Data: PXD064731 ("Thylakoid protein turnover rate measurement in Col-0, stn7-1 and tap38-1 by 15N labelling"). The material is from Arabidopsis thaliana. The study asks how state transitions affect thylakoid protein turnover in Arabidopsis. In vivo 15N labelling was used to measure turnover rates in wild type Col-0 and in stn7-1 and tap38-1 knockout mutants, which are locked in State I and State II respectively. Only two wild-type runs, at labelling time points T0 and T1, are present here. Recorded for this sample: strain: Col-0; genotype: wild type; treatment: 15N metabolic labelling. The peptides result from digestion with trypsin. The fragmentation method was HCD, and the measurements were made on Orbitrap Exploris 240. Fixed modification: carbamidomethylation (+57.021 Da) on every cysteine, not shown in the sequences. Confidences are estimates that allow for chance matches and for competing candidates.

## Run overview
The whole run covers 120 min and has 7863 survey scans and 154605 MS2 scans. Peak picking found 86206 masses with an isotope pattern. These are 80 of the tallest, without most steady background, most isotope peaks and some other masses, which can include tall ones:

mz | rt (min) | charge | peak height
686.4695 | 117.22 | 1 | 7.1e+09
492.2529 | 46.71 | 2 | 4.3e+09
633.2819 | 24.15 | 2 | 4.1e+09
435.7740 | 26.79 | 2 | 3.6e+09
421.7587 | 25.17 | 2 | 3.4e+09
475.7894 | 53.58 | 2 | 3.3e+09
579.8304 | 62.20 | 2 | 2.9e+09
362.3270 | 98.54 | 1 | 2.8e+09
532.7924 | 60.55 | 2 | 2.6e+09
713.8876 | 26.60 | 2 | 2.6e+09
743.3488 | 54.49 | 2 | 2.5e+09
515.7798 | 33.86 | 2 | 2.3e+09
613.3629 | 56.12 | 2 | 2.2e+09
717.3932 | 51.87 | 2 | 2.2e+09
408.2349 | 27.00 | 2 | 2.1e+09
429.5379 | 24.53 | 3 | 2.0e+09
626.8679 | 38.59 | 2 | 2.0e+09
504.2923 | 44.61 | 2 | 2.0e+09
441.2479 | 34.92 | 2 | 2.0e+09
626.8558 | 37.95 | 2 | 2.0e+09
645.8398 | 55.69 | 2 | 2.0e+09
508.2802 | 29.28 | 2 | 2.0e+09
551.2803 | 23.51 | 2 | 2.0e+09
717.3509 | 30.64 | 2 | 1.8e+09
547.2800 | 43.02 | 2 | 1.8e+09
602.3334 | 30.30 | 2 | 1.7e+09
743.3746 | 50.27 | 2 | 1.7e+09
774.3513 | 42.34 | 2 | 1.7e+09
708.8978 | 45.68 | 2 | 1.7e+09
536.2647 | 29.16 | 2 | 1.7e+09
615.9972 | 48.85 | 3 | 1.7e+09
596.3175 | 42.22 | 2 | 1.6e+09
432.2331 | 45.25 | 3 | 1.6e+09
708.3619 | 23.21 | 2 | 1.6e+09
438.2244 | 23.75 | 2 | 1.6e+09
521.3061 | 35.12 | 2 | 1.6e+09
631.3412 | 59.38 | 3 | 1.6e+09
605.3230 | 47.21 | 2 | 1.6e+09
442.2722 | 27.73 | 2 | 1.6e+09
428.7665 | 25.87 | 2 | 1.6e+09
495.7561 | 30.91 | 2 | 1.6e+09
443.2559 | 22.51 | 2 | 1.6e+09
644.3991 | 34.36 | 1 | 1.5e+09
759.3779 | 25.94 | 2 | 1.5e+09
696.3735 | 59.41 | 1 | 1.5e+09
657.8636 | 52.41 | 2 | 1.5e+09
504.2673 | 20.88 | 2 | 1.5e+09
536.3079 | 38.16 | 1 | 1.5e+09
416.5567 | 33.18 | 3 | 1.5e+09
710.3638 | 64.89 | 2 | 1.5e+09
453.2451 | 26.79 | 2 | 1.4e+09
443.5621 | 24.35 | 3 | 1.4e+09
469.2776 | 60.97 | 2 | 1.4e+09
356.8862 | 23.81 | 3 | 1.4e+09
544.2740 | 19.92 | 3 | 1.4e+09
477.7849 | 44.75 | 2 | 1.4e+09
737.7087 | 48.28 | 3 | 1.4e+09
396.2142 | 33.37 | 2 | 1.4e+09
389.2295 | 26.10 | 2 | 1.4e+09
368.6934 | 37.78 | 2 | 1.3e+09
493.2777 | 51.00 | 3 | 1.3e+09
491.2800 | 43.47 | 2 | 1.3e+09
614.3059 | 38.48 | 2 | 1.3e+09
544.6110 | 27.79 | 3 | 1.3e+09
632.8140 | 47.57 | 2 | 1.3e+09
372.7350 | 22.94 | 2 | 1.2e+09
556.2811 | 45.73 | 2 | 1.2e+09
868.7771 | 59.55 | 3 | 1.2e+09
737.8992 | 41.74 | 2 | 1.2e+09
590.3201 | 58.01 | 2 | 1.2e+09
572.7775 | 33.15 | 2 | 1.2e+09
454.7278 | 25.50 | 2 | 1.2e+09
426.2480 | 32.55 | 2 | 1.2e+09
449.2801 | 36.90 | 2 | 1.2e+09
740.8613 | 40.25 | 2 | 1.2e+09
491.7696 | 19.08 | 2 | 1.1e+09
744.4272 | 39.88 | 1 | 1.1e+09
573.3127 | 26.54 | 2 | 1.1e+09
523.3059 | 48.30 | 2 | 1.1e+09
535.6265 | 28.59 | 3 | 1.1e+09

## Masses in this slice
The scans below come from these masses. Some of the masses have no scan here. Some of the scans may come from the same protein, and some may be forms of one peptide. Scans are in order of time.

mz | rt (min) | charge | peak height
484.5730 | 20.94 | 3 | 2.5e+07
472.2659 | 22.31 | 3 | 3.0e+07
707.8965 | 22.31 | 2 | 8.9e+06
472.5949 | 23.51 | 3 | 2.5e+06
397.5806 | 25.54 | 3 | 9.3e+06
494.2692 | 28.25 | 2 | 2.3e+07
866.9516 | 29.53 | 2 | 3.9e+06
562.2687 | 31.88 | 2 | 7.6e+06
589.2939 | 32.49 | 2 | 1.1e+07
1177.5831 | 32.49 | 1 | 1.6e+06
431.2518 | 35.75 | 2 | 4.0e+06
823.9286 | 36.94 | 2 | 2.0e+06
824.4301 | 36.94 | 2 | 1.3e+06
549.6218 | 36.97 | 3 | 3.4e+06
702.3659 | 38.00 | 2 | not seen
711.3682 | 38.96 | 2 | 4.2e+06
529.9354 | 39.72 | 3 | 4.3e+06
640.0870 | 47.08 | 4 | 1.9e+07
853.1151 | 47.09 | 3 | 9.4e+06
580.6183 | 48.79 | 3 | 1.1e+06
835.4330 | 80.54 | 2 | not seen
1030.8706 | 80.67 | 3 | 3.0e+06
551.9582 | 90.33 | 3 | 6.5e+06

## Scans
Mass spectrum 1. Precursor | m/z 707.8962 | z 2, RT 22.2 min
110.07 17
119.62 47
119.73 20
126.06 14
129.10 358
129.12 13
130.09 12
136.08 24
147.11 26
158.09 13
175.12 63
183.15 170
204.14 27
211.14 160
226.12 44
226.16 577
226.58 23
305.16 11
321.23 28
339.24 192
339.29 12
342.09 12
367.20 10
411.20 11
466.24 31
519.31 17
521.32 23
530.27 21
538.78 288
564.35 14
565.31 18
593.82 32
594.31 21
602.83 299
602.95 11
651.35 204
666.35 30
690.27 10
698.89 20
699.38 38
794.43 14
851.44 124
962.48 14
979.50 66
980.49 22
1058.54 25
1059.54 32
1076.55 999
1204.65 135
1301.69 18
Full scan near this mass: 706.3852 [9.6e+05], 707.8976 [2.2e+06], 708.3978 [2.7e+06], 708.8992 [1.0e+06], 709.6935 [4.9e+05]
Fragment matches:
y(1)	175.12
y(4)	466.24
y(5)	565.31
y(6)	666.35
y(7)	794.43
y(8)	851.44
y(9)	979.50
y(10)	1076.55
y(10)^2	538.78
y(11)	1204.65
y(11)^2	602.83
y(12)	1301.69
y(12)^2	651.35
b(2)	211.14
b(3)	339.24
b(5)	564.35
y(1)-NH3	158.09
y(2)-NH3	305.16
y(9)-NH3	962.48
y(10)-H2O	1058.54
y(10)-NH3	1059.54
y(10)-NH3^2	530.27
y(11)-H2O^2	593.82
y(11)-NH3^2	594.31
b(3)-H2O	321.23
a(2)	183.15
parent-H2O^2	698.89
parent-NH3^2	699.38
int. PK	226.16
int. PQGQ	411.20
R immonium	129.12
Hits:
1) LPKPQGQTVGSFR [0.99]

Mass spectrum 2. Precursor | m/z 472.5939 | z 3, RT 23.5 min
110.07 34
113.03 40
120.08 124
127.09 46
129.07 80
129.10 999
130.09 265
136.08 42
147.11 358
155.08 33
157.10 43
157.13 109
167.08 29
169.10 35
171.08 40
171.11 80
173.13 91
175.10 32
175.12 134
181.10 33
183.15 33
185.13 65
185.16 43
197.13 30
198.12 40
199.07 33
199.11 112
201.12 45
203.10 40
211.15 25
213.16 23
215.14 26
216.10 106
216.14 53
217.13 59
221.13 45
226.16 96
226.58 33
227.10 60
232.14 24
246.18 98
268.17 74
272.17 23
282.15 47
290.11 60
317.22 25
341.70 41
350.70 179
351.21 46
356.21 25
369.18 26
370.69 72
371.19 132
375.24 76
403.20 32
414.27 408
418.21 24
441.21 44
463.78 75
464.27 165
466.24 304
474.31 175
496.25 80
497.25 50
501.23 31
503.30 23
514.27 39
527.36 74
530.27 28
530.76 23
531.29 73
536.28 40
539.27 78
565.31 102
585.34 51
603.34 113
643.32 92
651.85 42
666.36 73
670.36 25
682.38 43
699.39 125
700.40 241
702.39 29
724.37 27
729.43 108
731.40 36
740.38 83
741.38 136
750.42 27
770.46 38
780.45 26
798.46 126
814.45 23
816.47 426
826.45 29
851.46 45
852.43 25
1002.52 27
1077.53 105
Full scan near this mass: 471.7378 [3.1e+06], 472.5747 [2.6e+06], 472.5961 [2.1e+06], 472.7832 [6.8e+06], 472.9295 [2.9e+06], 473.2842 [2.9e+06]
Relative to scan 1, this peptide measures about 0.98 Da heavier. Shared peaks include scan 1's b(2), y(4), y(5) and y(6). Shifted by that mass, divided by the ion's charge: scan 1's y(8) to 852.43, y(10) to 1077.53, y(10)^2 to 539.27, y(12)^2 to 651.85.
Fragment matches:
y(4)	466.24
y(5)	565.31
y(6)	666.36
y(8)	852.43
y(10)	1077.53
y(10)^2	539.27
y(12)^2	651.85
b(2)	211.15
b(7)	750.42
b(8)	851.46
y(10)-H2O^2	530.27
y(10)-NH3^2	530.76
a(2)	183.15
F immonium	120.08
Hits:
1) LPKPQGQ[+0.9840]TVGSFR [0.60]
2) LPKPQ[+0.9840]GQTVGSFR [0.20]

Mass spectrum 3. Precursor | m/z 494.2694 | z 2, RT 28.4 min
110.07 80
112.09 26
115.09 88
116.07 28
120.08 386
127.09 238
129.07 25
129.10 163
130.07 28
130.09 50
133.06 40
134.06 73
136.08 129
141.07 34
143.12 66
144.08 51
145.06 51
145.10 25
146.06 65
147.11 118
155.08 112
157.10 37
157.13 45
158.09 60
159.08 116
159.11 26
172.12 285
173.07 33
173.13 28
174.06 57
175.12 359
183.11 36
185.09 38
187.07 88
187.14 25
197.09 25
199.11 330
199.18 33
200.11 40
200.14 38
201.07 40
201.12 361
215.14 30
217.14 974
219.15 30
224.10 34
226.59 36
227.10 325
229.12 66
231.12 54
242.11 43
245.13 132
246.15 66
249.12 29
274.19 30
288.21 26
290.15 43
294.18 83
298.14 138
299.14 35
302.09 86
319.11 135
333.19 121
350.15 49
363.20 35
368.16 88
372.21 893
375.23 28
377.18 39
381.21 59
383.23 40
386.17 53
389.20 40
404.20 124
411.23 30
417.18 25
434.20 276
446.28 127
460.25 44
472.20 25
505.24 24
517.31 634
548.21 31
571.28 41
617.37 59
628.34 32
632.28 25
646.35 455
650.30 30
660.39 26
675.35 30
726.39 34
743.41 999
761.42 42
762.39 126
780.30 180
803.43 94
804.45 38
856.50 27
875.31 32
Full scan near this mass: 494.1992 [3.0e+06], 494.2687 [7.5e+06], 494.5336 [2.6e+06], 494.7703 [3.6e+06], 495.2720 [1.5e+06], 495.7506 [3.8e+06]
Fragment matches:
y(1)	175.12
y(3)	333.19
y(4)	446.28
y(5)	517.31
y(6)	646.35
y(7)	743.41
y(7)^2	372.21
b(2)	245.13
y(1)-NH3	158.09
y(6)-H2O	628.34
y(7)-NH3	726.39
y(7)-H2O^2	363.20
a(2)	217.14
int. SA-H2O	141.07
int. SA	159.08
int. IS-CO	173.13
int. IS-H2O	183.11
int. PE-CO	199.11
int. IS	201.12
int. PE	227.10
int. PEA	298.14
int. LPEA	411.23
R-NH3 immonium	112.09
Hits:
1) MLPEAISAR [0.99]

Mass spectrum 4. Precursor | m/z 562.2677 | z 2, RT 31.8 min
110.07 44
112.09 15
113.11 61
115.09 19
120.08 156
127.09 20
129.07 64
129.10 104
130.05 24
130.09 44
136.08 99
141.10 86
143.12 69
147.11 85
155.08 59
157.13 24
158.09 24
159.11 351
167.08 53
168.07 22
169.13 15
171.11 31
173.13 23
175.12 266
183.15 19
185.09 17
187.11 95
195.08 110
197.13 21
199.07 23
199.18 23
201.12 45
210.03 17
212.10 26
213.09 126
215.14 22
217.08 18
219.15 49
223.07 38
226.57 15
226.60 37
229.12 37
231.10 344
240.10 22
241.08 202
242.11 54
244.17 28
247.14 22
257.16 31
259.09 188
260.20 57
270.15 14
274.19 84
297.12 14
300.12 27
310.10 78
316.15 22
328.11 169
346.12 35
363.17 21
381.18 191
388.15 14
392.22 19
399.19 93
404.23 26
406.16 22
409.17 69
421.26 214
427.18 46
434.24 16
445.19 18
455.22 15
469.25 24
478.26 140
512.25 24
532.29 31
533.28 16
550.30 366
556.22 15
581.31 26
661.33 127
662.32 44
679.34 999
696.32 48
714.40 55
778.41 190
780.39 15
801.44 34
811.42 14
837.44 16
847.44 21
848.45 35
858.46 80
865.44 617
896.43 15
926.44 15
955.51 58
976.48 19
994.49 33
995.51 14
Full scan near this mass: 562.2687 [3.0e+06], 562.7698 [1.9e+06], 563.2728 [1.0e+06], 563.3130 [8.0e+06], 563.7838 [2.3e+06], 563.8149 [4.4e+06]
Fragment matches:
y(1)	175.12
y(2)	274.19
y(3)	421.26
y(4)	550.30
y(5)	679.34
y(6)	778.41
y(7)	865.44
y(8)	994.49
b(2)	259.09
b(3)	346.12
b(4)	445.19
y(1)-NH3	158.09
y(2)-NH3	257.16
y(3)-NH3	404.23
y(4)-H2O	532.29
y(5)-H2O	661.33
y(7)-H2O	847.44
y(8)-H2O	976.48
b(2)-H2O	241.08
b(3)-H2O	328.11
b(4)-H2O	427.18
b(5)-H2O	556.22
a(2)	231.10
int. SV-CO	159.11
int. SV	187.11
int. ES-H2O	199.07
int. VE-CO	201.12
int. ES	217.08
int. FV-CO	219.15
int. VE	229.12
int. FV	247.14
int. ESV	316.15
int. EEF-H2O	388.15
int. EEF	406.16
R-NH3 immonium	112.09
F immonium	120.08
Hits:
1) EESVEEFVR [0.99]

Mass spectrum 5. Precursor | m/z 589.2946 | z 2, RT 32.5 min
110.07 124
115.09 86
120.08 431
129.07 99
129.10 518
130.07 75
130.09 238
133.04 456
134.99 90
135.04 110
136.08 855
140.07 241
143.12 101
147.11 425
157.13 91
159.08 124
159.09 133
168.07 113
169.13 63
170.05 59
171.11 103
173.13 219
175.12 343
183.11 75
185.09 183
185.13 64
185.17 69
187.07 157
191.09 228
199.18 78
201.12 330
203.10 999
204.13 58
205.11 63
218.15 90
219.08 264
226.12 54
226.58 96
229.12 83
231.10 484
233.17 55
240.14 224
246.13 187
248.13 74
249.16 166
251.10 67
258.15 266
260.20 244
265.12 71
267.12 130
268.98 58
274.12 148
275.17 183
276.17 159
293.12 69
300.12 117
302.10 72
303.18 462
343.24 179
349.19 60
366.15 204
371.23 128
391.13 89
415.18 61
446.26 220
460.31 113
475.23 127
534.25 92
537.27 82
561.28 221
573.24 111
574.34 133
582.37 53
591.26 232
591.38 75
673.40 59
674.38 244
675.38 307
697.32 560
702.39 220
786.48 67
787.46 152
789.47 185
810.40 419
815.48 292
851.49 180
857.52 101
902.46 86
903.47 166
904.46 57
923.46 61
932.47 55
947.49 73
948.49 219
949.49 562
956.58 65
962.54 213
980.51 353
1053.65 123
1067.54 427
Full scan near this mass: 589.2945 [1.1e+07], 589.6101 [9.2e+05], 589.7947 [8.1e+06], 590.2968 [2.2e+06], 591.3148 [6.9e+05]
Fragment matches:
y(1)	147.11
y(2)	260.20
y(4)	446.26
y(5)	561.28
y(6)	674.38
y(7)	787.46
y(8)	947.49
b(2)	231.10
b(3)	391.13
y(1)-H2O	129.10
y(1)-NH3	130.09
y(3)-H2O	371.23
a(2)	203.10
C(cam) immonium	133.04
Hits:
1) TECLIDGELK [0.99]

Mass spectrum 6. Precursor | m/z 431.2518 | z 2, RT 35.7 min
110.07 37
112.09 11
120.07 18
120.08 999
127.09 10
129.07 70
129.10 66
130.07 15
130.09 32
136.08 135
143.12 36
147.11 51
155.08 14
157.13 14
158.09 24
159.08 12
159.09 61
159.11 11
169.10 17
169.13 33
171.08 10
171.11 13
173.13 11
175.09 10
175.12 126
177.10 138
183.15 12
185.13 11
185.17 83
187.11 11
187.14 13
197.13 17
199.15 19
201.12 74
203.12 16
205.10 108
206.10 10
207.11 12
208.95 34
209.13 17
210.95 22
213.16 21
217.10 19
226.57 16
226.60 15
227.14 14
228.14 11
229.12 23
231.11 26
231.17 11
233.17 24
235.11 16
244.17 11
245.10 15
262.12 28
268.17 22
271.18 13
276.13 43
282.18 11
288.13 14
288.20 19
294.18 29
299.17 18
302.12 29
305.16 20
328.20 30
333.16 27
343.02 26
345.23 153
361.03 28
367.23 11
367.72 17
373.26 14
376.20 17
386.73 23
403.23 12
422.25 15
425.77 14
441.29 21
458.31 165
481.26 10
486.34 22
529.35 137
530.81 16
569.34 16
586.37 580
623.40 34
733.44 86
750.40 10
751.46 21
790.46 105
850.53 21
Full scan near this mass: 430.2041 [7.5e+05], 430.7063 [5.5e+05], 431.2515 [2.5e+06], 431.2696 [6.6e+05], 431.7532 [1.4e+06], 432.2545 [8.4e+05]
Fragment matches:
y(1)	175.12
y(2)	288.20
y(3)	345.23
y(4)	458.31
y(5)	529.35
y(6)	586.37
y(7)	733.44
y(7)^2	367.23
y(8)	790.46
b(2)	129.07
b(3)	276.13
b(4)	333.16
y(1)-NH3	158.09
y(2)-NH3	271.18
y(3)-NH3	328.20
y(4)-NH3	441.29
y(6)-NH3	569.34
a(4)	305.16
parent-H2O^2	422.25
int. LG-CO	143.12
int. AL-CO	157.13
int. LG	171.11
int. GF-CO	177.10
int. AL	185.13
int. GF	205.10
int. GFG	262.12
int. GALG	299.17
R-NH3 immonium	112.09
F immonium	120.08
Hits:
1) AGFGALGIR [0.99]

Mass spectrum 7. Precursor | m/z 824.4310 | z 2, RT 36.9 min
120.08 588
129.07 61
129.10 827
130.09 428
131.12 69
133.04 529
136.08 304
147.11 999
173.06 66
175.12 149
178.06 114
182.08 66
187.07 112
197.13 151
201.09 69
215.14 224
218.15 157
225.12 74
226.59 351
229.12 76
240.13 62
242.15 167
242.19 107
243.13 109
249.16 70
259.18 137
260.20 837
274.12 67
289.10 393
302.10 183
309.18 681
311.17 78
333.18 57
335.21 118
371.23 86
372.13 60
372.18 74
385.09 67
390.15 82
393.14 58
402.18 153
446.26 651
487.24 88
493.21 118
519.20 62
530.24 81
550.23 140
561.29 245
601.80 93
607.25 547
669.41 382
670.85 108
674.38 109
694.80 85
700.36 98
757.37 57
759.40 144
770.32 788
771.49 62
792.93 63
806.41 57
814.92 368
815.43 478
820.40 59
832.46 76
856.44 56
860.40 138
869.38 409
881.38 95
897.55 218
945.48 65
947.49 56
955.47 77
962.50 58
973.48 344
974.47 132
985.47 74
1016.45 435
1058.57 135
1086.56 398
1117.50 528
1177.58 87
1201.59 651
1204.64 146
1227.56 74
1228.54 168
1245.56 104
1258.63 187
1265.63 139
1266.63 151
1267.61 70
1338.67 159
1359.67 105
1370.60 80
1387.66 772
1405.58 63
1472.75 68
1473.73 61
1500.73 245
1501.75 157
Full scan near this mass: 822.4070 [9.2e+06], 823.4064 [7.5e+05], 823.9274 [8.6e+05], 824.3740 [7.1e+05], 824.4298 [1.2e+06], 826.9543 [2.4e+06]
Fragment matches:
y(1)	147.11
y(2)	260.20
y(4)	446.26
y(5)	561.29
y(6)	674.38
y(8)	947.49
y(10)	1177.58
y(13)^2	759.40
b(2)	201.09
b(6)	700.36
b(7)	860.40
b(8)	973.48
b(8)^2	487.24
b(9)	1086.56
b(10)	1201.59
b(11)	1258.63
b(12)	1387.66
b(13)	1500.73
y(1)-H2O	129.10
y(1)-NH3	130.09
y(2)-H2O	242.19
y(3)-H2O	371.23
b(8)-H2O	955.47
a(8)	945.48
a(9)	1058.57
a(12)	1359.67
a(13)	1472.75
parent-H2O^2	814.92
parent-NH3^2	815.43
int. DGE	302.10
C(cam) immonium	133.04
Hits:
1) EAIRTECLIDGELK picked at isotope +1 [0.99]

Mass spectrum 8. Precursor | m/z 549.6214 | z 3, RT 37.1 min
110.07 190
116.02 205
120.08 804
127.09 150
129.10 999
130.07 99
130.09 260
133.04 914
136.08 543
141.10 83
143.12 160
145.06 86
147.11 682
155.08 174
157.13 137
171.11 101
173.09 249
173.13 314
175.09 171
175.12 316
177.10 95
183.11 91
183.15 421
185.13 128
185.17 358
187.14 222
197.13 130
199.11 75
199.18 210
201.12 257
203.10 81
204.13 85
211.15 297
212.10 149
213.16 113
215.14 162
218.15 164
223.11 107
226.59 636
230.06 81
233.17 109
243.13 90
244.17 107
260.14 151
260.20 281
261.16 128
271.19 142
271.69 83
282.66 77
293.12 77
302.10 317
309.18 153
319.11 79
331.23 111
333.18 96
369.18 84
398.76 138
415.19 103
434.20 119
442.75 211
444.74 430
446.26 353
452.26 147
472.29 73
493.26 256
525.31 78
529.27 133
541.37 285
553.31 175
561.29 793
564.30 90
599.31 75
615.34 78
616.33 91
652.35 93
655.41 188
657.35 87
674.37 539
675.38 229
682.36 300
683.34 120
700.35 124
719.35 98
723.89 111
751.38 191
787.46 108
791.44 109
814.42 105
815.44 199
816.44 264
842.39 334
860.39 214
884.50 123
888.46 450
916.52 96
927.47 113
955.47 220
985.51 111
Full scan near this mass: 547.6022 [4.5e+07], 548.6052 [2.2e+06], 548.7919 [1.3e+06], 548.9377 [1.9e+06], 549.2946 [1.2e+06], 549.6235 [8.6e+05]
Relative to scan 5, this peptide measures about 469.27 Da heavier. Shared peaks include that scan's y(1), y(2), y(4), y(5), y(6) and y(7). Shifted by that mass: scan 5's b(2) to 700.35 (b(6) here), b(3) to 860.39 (b(7) here).
Fragment matches:
y(1)	147.11
y(2)	260.20
y(4)	446.26
y(5)	561.29
y(6)	674.37
y(7)	787.46
y(12)^2	723.89
b(6)	700.35
b(7)	860.39
y(1)-H2O	129.10
y(1)-NH3	130.09
y(6)-NH3	657.35
b(4)-H2O	452.26
b(5)-H2O	553.31
b(6)-H2O	682.36
b(6)-NH3	683.34
b(7)-H2O	842.39
b(8)-H2O	955.47
a(2)	173.09
int. DGE	302.10
C(cam) immonium	133.04
Hits:
1) EAIRTECLIDGELK [0.99]

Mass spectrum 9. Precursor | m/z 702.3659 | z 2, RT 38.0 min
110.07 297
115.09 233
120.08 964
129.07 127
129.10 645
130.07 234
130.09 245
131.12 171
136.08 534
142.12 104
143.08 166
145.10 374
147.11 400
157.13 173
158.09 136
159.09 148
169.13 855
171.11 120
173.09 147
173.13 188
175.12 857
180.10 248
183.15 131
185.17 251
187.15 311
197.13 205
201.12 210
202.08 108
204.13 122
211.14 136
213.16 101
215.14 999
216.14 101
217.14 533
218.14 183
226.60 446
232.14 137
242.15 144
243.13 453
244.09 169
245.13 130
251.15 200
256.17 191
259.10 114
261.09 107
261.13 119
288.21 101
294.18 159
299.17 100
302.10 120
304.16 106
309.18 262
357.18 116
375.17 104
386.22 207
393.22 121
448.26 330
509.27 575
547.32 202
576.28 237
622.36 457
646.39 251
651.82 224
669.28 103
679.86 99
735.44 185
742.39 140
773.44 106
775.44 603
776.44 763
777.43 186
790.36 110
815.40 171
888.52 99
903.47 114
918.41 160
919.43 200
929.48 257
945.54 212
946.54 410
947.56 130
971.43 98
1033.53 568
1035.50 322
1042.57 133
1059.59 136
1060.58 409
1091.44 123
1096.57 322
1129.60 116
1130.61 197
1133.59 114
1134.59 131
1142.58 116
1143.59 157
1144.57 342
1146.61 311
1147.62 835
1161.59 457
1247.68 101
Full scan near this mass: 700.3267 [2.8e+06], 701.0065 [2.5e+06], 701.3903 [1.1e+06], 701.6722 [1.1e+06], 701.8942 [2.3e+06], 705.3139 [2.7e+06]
Fragment matches:
y(1)	147.11
y(2)	294.18
y(5)	509.27
y(6)	622.36
y(7)	735.44
y(11)	1033.53
y(12)	1161.59
b(2)	243.13
b(7)	669.28
y(1)-H2O	129.10
y(1)-NH3	130.09
y(12)-NH3	1144.57
a(2)	215.14
int. GGS	202.08
F immonium	120.08
Hits:
1) LEQN[-17.0265]GGSIIGGTFK [0.70]

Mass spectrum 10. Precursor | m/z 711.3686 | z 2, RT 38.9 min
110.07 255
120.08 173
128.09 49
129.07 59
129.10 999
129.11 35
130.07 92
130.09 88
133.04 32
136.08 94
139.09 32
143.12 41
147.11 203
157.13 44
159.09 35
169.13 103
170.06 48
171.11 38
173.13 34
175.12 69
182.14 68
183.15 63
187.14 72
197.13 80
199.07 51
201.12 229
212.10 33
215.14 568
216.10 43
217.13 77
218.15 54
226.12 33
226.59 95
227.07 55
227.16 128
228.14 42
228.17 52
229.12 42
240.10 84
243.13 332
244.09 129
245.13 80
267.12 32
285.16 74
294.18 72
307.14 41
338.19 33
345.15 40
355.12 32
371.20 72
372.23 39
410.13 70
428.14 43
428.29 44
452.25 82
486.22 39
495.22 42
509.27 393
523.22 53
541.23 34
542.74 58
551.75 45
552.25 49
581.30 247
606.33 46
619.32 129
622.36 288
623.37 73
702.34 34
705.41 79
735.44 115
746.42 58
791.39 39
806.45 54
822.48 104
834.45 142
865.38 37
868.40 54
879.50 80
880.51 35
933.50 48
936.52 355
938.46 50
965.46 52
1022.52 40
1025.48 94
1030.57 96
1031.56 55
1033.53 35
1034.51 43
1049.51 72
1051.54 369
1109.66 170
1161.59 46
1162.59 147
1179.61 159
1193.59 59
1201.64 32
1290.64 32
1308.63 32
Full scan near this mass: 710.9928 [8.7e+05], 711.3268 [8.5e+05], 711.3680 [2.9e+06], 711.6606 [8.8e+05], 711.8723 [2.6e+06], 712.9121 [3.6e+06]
Fragment matches:
y(1)	147.11
y(2)	294.18
y(4)	452.25
y(5)	509.27
y(6)	622.36
y(7)	735.44
y(8)	822.48
y(9)	879.50
y(10)	936.52
y(11)	1051.54
y(12)	1179.61
b(2)	243.13
b(3)	371.20
b(4)	486.22
y(1)-H2O	129.10
y(1)-NH3	130.09
y(11)-H2O	1033.53
y(11)-NH3	1034.51
y(12)-H2O	1161.59
y(12)-NH3	1162.59
y(12)-H2O^2	581.30
y(13)-H2O	1290.64
a(2)	215.14
int. IG-CO	143.12
int. IG	171.11
int. SI-CO	173.13
int. SI	201.12
int. GGT	216.10
int. IGG	228.14
int. QN[+0.9840]	244.09
F immonium	120.08
Hits:
1) LEQN[+0.9840]GGSIIGGTFK [0.99]

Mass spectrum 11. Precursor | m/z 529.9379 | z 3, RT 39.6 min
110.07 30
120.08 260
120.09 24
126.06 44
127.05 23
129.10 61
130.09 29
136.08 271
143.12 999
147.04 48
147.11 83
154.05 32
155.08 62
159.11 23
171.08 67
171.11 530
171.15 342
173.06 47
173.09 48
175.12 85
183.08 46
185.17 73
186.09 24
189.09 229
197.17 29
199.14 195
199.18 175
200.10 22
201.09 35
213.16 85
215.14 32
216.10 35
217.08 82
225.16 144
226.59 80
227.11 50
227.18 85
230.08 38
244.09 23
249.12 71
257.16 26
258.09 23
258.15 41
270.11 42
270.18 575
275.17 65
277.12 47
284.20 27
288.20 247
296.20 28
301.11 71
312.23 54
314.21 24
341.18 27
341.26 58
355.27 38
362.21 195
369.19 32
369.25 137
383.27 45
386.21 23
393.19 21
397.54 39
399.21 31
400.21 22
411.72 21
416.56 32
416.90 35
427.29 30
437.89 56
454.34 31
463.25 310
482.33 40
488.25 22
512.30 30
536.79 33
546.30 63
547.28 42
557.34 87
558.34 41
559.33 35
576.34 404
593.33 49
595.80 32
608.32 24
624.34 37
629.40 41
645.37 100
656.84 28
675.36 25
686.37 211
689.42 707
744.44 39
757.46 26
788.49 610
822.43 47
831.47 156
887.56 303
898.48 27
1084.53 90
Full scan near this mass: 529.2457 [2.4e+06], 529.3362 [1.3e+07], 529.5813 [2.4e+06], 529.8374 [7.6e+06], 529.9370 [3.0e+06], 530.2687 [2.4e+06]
Fragment matches:
y(1)	175.12
y(2)	288.20
y(4)	559.33
y(9)^2	536.79
y(10)^2	593.33
y(12)^2	686.37
b(2)	217.08
y(3)-NH3	386.21
a(2)	189.09
Hits:
1) SEGELVEAVDRDLR [0.90]
Probably mixed in: GIVVLITSQK/2 at m/z 529.33, with y(1) 147.11, b(2) 171.11, b(3) 270.18, y(2) 275.17, y(3) 362.21, b(4) 369.25, y(4) 463.25, b(5) 482.33, y(5) 576.34, y(6) 689.42, y(7) 788.49, y(8) 887.56

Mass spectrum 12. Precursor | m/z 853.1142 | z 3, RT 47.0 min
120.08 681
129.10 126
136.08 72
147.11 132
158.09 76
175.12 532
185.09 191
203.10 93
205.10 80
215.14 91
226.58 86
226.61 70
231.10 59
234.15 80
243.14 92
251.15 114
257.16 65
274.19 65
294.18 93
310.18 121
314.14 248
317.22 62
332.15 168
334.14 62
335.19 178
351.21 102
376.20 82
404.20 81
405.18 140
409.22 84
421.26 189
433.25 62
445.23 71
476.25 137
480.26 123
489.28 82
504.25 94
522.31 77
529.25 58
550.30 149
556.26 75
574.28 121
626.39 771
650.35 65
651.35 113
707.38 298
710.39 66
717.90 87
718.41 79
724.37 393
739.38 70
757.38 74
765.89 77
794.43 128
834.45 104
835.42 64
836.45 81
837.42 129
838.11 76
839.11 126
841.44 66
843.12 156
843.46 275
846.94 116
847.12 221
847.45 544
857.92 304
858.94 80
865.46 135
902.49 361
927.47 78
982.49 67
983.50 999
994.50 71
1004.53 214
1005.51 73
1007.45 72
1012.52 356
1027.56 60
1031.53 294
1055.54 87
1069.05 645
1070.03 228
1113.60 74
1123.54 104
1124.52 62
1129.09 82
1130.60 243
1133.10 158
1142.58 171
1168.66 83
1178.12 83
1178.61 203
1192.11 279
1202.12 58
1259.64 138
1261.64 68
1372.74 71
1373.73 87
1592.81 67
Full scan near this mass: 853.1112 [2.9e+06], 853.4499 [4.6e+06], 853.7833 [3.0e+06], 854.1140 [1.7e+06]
Compared with scan 4, the neutral mass is about 1433.80 Da heavier. Shared peaks include that scan's y(1), y(2), y(3), y(4), y(7) and y(8).
Fragment matches:
y(1)	175.12
y(2)	274.19
y(3)	421.26
y(4)	550.30
y(7)	865.46
y(8)	994.50
y(9)	1123.54
y(13)^2	765.89
y(15)^2	857.92
b(5)	404.20
b(11)	1027.56
b(15)^2	717.90
b(17)^2	846.94
b(20)^2	1004.53
b(21)^2	1069.05
b(22)^2	1142.58
b(23)^2	1192.11
y(1)-NH3	158.09
y(2)-NH3	257.16
y(10)-H2O	1261.64
y(13)-NH3^2	757.38
y(16)-NH3^2	927.47
y(17)-H2O^2	983.50
y(18)-NH3^2	1012.52
y(21)-NH3^2	1133.10
a(5)	376.20
parent-H2O^3	847.12
parent-NH3^3	847.45
int. PS	185.09
int. GF	205.10
F immonium	120.08
Hits:
1) AGFGALGIRPSPPGREESVEEFVR [0.90]

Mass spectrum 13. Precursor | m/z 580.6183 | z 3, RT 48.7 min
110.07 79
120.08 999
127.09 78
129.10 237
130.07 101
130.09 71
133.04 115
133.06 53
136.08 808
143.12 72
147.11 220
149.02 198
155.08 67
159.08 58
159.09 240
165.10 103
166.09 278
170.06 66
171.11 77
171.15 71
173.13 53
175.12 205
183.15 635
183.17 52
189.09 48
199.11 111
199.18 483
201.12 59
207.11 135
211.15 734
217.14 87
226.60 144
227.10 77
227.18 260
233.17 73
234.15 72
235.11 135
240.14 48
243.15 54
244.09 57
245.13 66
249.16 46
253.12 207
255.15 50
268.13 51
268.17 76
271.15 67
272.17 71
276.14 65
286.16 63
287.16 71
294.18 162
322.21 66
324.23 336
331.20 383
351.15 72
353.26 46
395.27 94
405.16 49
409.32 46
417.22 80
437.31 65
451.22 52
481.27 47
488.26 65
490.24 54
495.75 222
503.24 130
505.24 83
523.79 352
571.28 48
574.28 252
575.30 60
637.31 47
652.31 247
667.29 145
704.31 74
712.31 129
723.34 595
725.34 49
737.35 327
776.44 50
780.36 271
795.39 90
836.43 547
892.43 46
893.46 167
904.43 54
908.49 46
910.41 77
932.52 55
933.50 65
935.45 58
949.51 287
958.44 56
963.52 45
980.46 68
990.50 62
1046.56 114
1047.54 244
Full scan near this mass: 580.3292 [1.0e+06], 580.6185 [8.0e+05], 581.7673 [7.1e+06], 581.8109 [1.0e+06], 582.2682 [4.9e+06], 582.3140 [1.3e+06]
Fragment matches:
y(1)	147.11
y(2)	234.15
y(3)	331.20
y(5)	503.24
y(6)	574.28
y(7)	737.35
y(8)	836.43
y(10)	980.46
b(2)	227.18
b(8)	904.43
y(1)-H2O	129.10
y(1)-NH3	130.09
a(2)	199.18
int. AGD	244.09
F immonium	120.08
C(cam) immonium	133.04
Y immonium	136.08
Hits:
1) LIEPFCSGVYAGDPSK [0.99]
Probably mixed in: IPLIAFSQDR/2 at m/z 580.33, with y(1) 175.12, b(2) 211.15, b(3) 324.23, b(4) 437.31, y(4) 505.24, y(5) 652.31, y(6) 723.34, y(8) 949.51

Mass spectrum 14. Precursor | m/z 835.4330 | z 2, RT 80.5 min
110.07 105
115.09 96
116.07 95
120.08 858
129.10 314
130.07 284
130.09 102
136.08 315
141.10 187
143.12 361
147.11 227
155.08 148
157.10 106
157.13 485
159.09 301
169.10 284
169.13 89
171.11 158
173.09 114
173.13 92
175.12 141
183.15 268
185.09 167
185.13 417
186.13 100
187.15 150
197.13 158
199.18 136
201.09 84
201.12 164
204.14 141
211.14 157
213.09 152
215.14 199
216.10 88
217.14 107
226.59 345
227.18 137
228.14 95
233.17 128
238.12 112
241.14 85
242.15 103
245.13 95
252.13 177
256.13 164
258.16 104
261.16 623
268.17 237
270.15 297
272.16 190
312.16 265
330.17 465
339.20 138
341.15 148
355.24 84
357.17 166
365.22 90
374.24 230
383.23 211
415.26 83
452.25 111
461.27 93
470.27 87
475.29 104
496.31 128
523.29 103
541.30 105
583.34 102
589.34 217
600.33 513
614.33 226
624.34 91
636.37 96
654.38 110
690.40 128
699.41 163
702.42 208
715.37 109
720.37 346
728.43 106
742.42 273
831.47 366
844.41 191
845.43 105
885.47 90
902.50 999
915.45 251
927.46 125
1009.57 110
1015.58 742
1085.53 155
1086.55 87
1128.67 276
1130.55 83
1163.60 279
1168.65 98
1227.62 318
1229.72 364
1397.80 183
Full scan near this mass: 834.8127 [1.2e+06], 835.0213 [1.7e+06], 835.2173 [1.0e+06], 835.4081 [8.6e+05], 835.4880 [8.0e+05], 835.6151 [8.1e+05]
Fragment matches:
y(1)	147.11
y(2)	204.14
y(3)	261.16
y(4)	374.24
y(5)	461.27
y(10)	1130.55
y(11)	1227.62
b(2)	215.14
b(3)	330.17
y(1)-H2O	129.10
y(1)-NH3	130.09
b(2)-H2O	197.13
b(3)-H2O	312.16
a(2)	187.15
F immonium	120.08
Hits:
1) LTDLPFFDLM[+15.9949]SIGGK [0.99]

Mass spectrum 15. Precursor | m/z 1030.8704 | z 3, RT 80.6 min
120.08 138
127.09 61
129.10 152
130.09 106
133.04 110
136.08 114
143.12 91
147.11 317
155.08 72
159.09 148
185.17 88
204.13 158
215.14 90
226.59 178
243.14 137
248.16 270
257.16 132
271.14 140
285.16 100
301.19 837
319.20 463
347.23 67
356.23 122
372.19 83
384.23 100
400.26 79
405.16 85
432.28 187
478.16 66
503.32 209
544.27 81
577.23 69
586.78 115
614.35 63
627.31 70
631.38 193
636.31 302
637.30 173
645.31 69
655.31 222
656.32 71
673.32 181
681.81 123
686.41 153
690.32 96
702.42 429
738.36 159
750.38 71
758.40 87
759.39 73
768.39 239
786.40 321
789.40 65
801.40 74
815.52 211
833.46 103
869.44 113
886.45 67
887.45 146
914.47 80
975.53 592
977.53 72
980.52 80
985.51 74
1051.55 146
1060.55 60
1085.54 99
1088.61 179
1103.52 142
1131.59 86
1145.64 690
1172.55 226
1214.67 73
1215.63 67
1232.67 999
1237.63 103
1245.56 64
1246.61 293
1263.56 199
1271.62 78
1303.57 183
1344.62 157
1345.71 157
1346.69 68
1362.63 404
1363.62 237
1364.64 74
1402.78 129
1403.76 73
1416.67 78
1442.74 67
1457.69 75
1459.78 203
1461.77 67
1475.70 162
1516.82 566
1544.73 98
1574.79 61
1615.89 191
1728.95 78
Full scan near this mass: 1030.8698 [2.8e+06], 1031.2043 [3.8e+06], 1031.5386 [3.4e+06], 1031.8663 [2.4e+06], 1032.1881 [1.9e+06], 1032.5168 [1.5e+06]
Fragment matches:
y(1)	147.11
y(2)	248.16
y(3)	319.20
y(4)	432.28
y(5)	503.32
y(6)	631.38
y(7)	702.42
y(9)	975.53
y(10)	1088.61
y(11)	1145.64
y(12)	1232.67
y(14)	1402.78
y(15)	1459.78
y(16)	1516.82
y(17)	1615.89
y(18)	1728.95
b(2)	243.14
b(8)	673.32
b(9)	786.40
b(10)	887.45
b(12)	1103.52
b(13)	1263.56
b(14)	1362.63
b(15)	1475.70
b(16)	1574.79
y(1)-H2O	129.10
y(1)-NH3	130.09
y(3)-H2O	301.19
y(6)-NH3	614.35
y(12)-H2O	1214.67
y(12)-NH3	1215.63
b(8)-H2O	655.31
b(9)-H2O	768.39
b(10)-H2O	869.44
b(13)-H2O	1245.56
b(14)-H2O	1344.62
b(15)-H2O	1457.69
a(2)	215.14
int. AQA	271.14
int. GGGI	285.16
int. IAQA	384.23
int. TTDC	478.16
C(cam) immonium	133.04
Hits:
1) IEGGGGTTITTDCVIVGGGISGLCIAQALATK [0.99]

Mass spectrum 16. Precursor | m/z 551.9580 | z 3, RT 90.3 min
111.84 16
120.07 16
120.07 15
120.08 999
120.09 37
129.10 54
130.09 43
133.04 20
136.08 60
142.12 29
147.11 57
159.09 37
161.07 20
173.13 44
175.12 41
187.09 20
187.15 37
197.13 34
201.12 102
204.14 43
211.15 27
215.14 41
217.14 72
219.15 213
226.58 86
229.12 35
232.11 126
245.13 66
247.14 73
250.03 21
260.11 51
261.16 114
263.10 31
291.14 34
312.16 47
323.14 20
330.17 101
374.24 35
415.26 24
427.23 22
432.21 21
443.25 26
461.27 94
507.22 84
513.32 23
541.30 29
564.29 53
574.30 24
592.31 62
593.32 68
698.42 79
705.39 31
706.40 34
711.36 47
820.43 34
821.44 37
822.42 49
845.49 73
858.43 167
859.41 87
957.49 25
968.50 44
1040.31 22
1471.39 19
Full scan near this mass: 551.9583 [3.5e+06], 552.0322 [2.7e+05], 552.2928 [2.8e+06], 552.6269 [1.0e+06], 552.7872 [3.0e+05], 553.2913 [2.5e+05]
Relative to scan 14, this peptide measures about 16.00 Da lighter. Shared peaks include scan 14's b(2), b(3), y(1), y(2), y(3), y(4) and y(5).
Fragment matches:
y(1)	147.11
y(2)	204.14
y(3)	261.16
y(4)	374.24
y(5)	461.27
y(6)	592.31
y(7)	705.39
y(8)	820.43
b(2)	215.14
b(3)	330.17
b(4)	443.25
y(1)-H2O	129.10
y(1)-NH3	130.09
y(6)-H2O	574.30
y(13)-H2O^2	711.36
b(2)-H2O	197.13
b(3)-H2O	312.16
a(2)	187.15
a(4)	415.26
int. SI-CO	173.13
int. SI	201.12
int. LP	211.15
int. PF-CO	217.14
int. DL	229.12
int. PF	245.13
int. FD	263.10
int. PFFD	507.22
F immonium	120.08
Hits:
1) LTDLPFFDLMSIGGK [0.99]

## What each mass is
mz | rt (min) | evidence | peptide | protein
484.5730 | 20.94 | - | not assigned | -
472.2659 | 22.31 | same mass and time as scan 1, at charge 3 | LPKPQGQTVGSFR | PPOX1
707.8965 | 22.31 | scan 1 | LPKPQGQTVGSFR | PPOX1
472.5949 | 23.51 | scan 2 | LPKPQGQ[+0.9840]TVGSFR (uncertain) | PPOX1, if the peptide is right
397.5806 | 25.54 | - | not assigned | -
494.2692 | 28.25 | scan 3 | MLPEAISAR | PPOX1
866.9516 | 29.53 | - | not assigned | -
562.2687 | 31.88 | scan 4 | EESVEEFVR | PPOX1
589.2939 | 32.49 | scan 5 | TECLIDGELK | PPOX1
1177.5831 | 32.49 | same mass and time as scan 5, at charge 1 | TECLIDGELK | PPOX1
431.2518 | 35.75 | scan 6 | AGFGALGIR | PPOX1
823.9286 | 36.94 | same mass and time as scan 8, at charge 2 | EAIRTECLIDGELK | PPOX1
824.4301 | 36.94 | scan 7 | EAIRTECLIDGELK picked at isotope +1 | PPOX1
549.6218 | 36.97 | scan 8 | EAIRTECLIDGELK | PPOX1
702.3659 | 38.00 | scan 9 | LEQN[-17.0265]GGSIIGGTFK (uncertain) | PPOX1, if the peptide is right
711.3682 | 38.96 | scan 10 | LEQN[+0.9840]GGSIIGGTFK | PPOX1
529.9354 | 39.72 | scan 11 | SEGELVEAVDRDLR | PPOX1
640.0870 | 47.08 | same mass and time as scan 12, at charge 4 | AGFGALGIRPSPPGREESVEEFVR | PPOX1
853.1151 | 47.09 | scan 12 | AGFGALGIRPSPPGREESVEEFVR | PPOX1
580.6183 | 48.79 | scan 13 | LIEPFCSGVYAGDPSK | PPOX1
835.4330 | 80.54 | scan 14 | LTDLPFFDLM[+15.9949]SIGGK | PPOX1
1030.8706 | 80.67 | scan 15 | IEGGGGTTITTDCVIVGGGISGLCIAQALATK | PPOX1
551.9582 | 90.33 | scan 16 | LTDLPFFDLMSIGGK | PPOX1

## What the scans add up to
- Scans 1, 3, 4, 5, 6, 7, 8, 10, 11, 12, 13, 14, 15 and 16: 12 peptides of Protoporphyrinogen oxidase 1, chloroplastic (PPOX1, P55826). These scans cover residues 47-78, 159-173, 176-199, 210-225, 238-251, 268-280, 285-293, 375-388 and 439-452 of its 537 residues. Scans 2 and 9 may belong here too.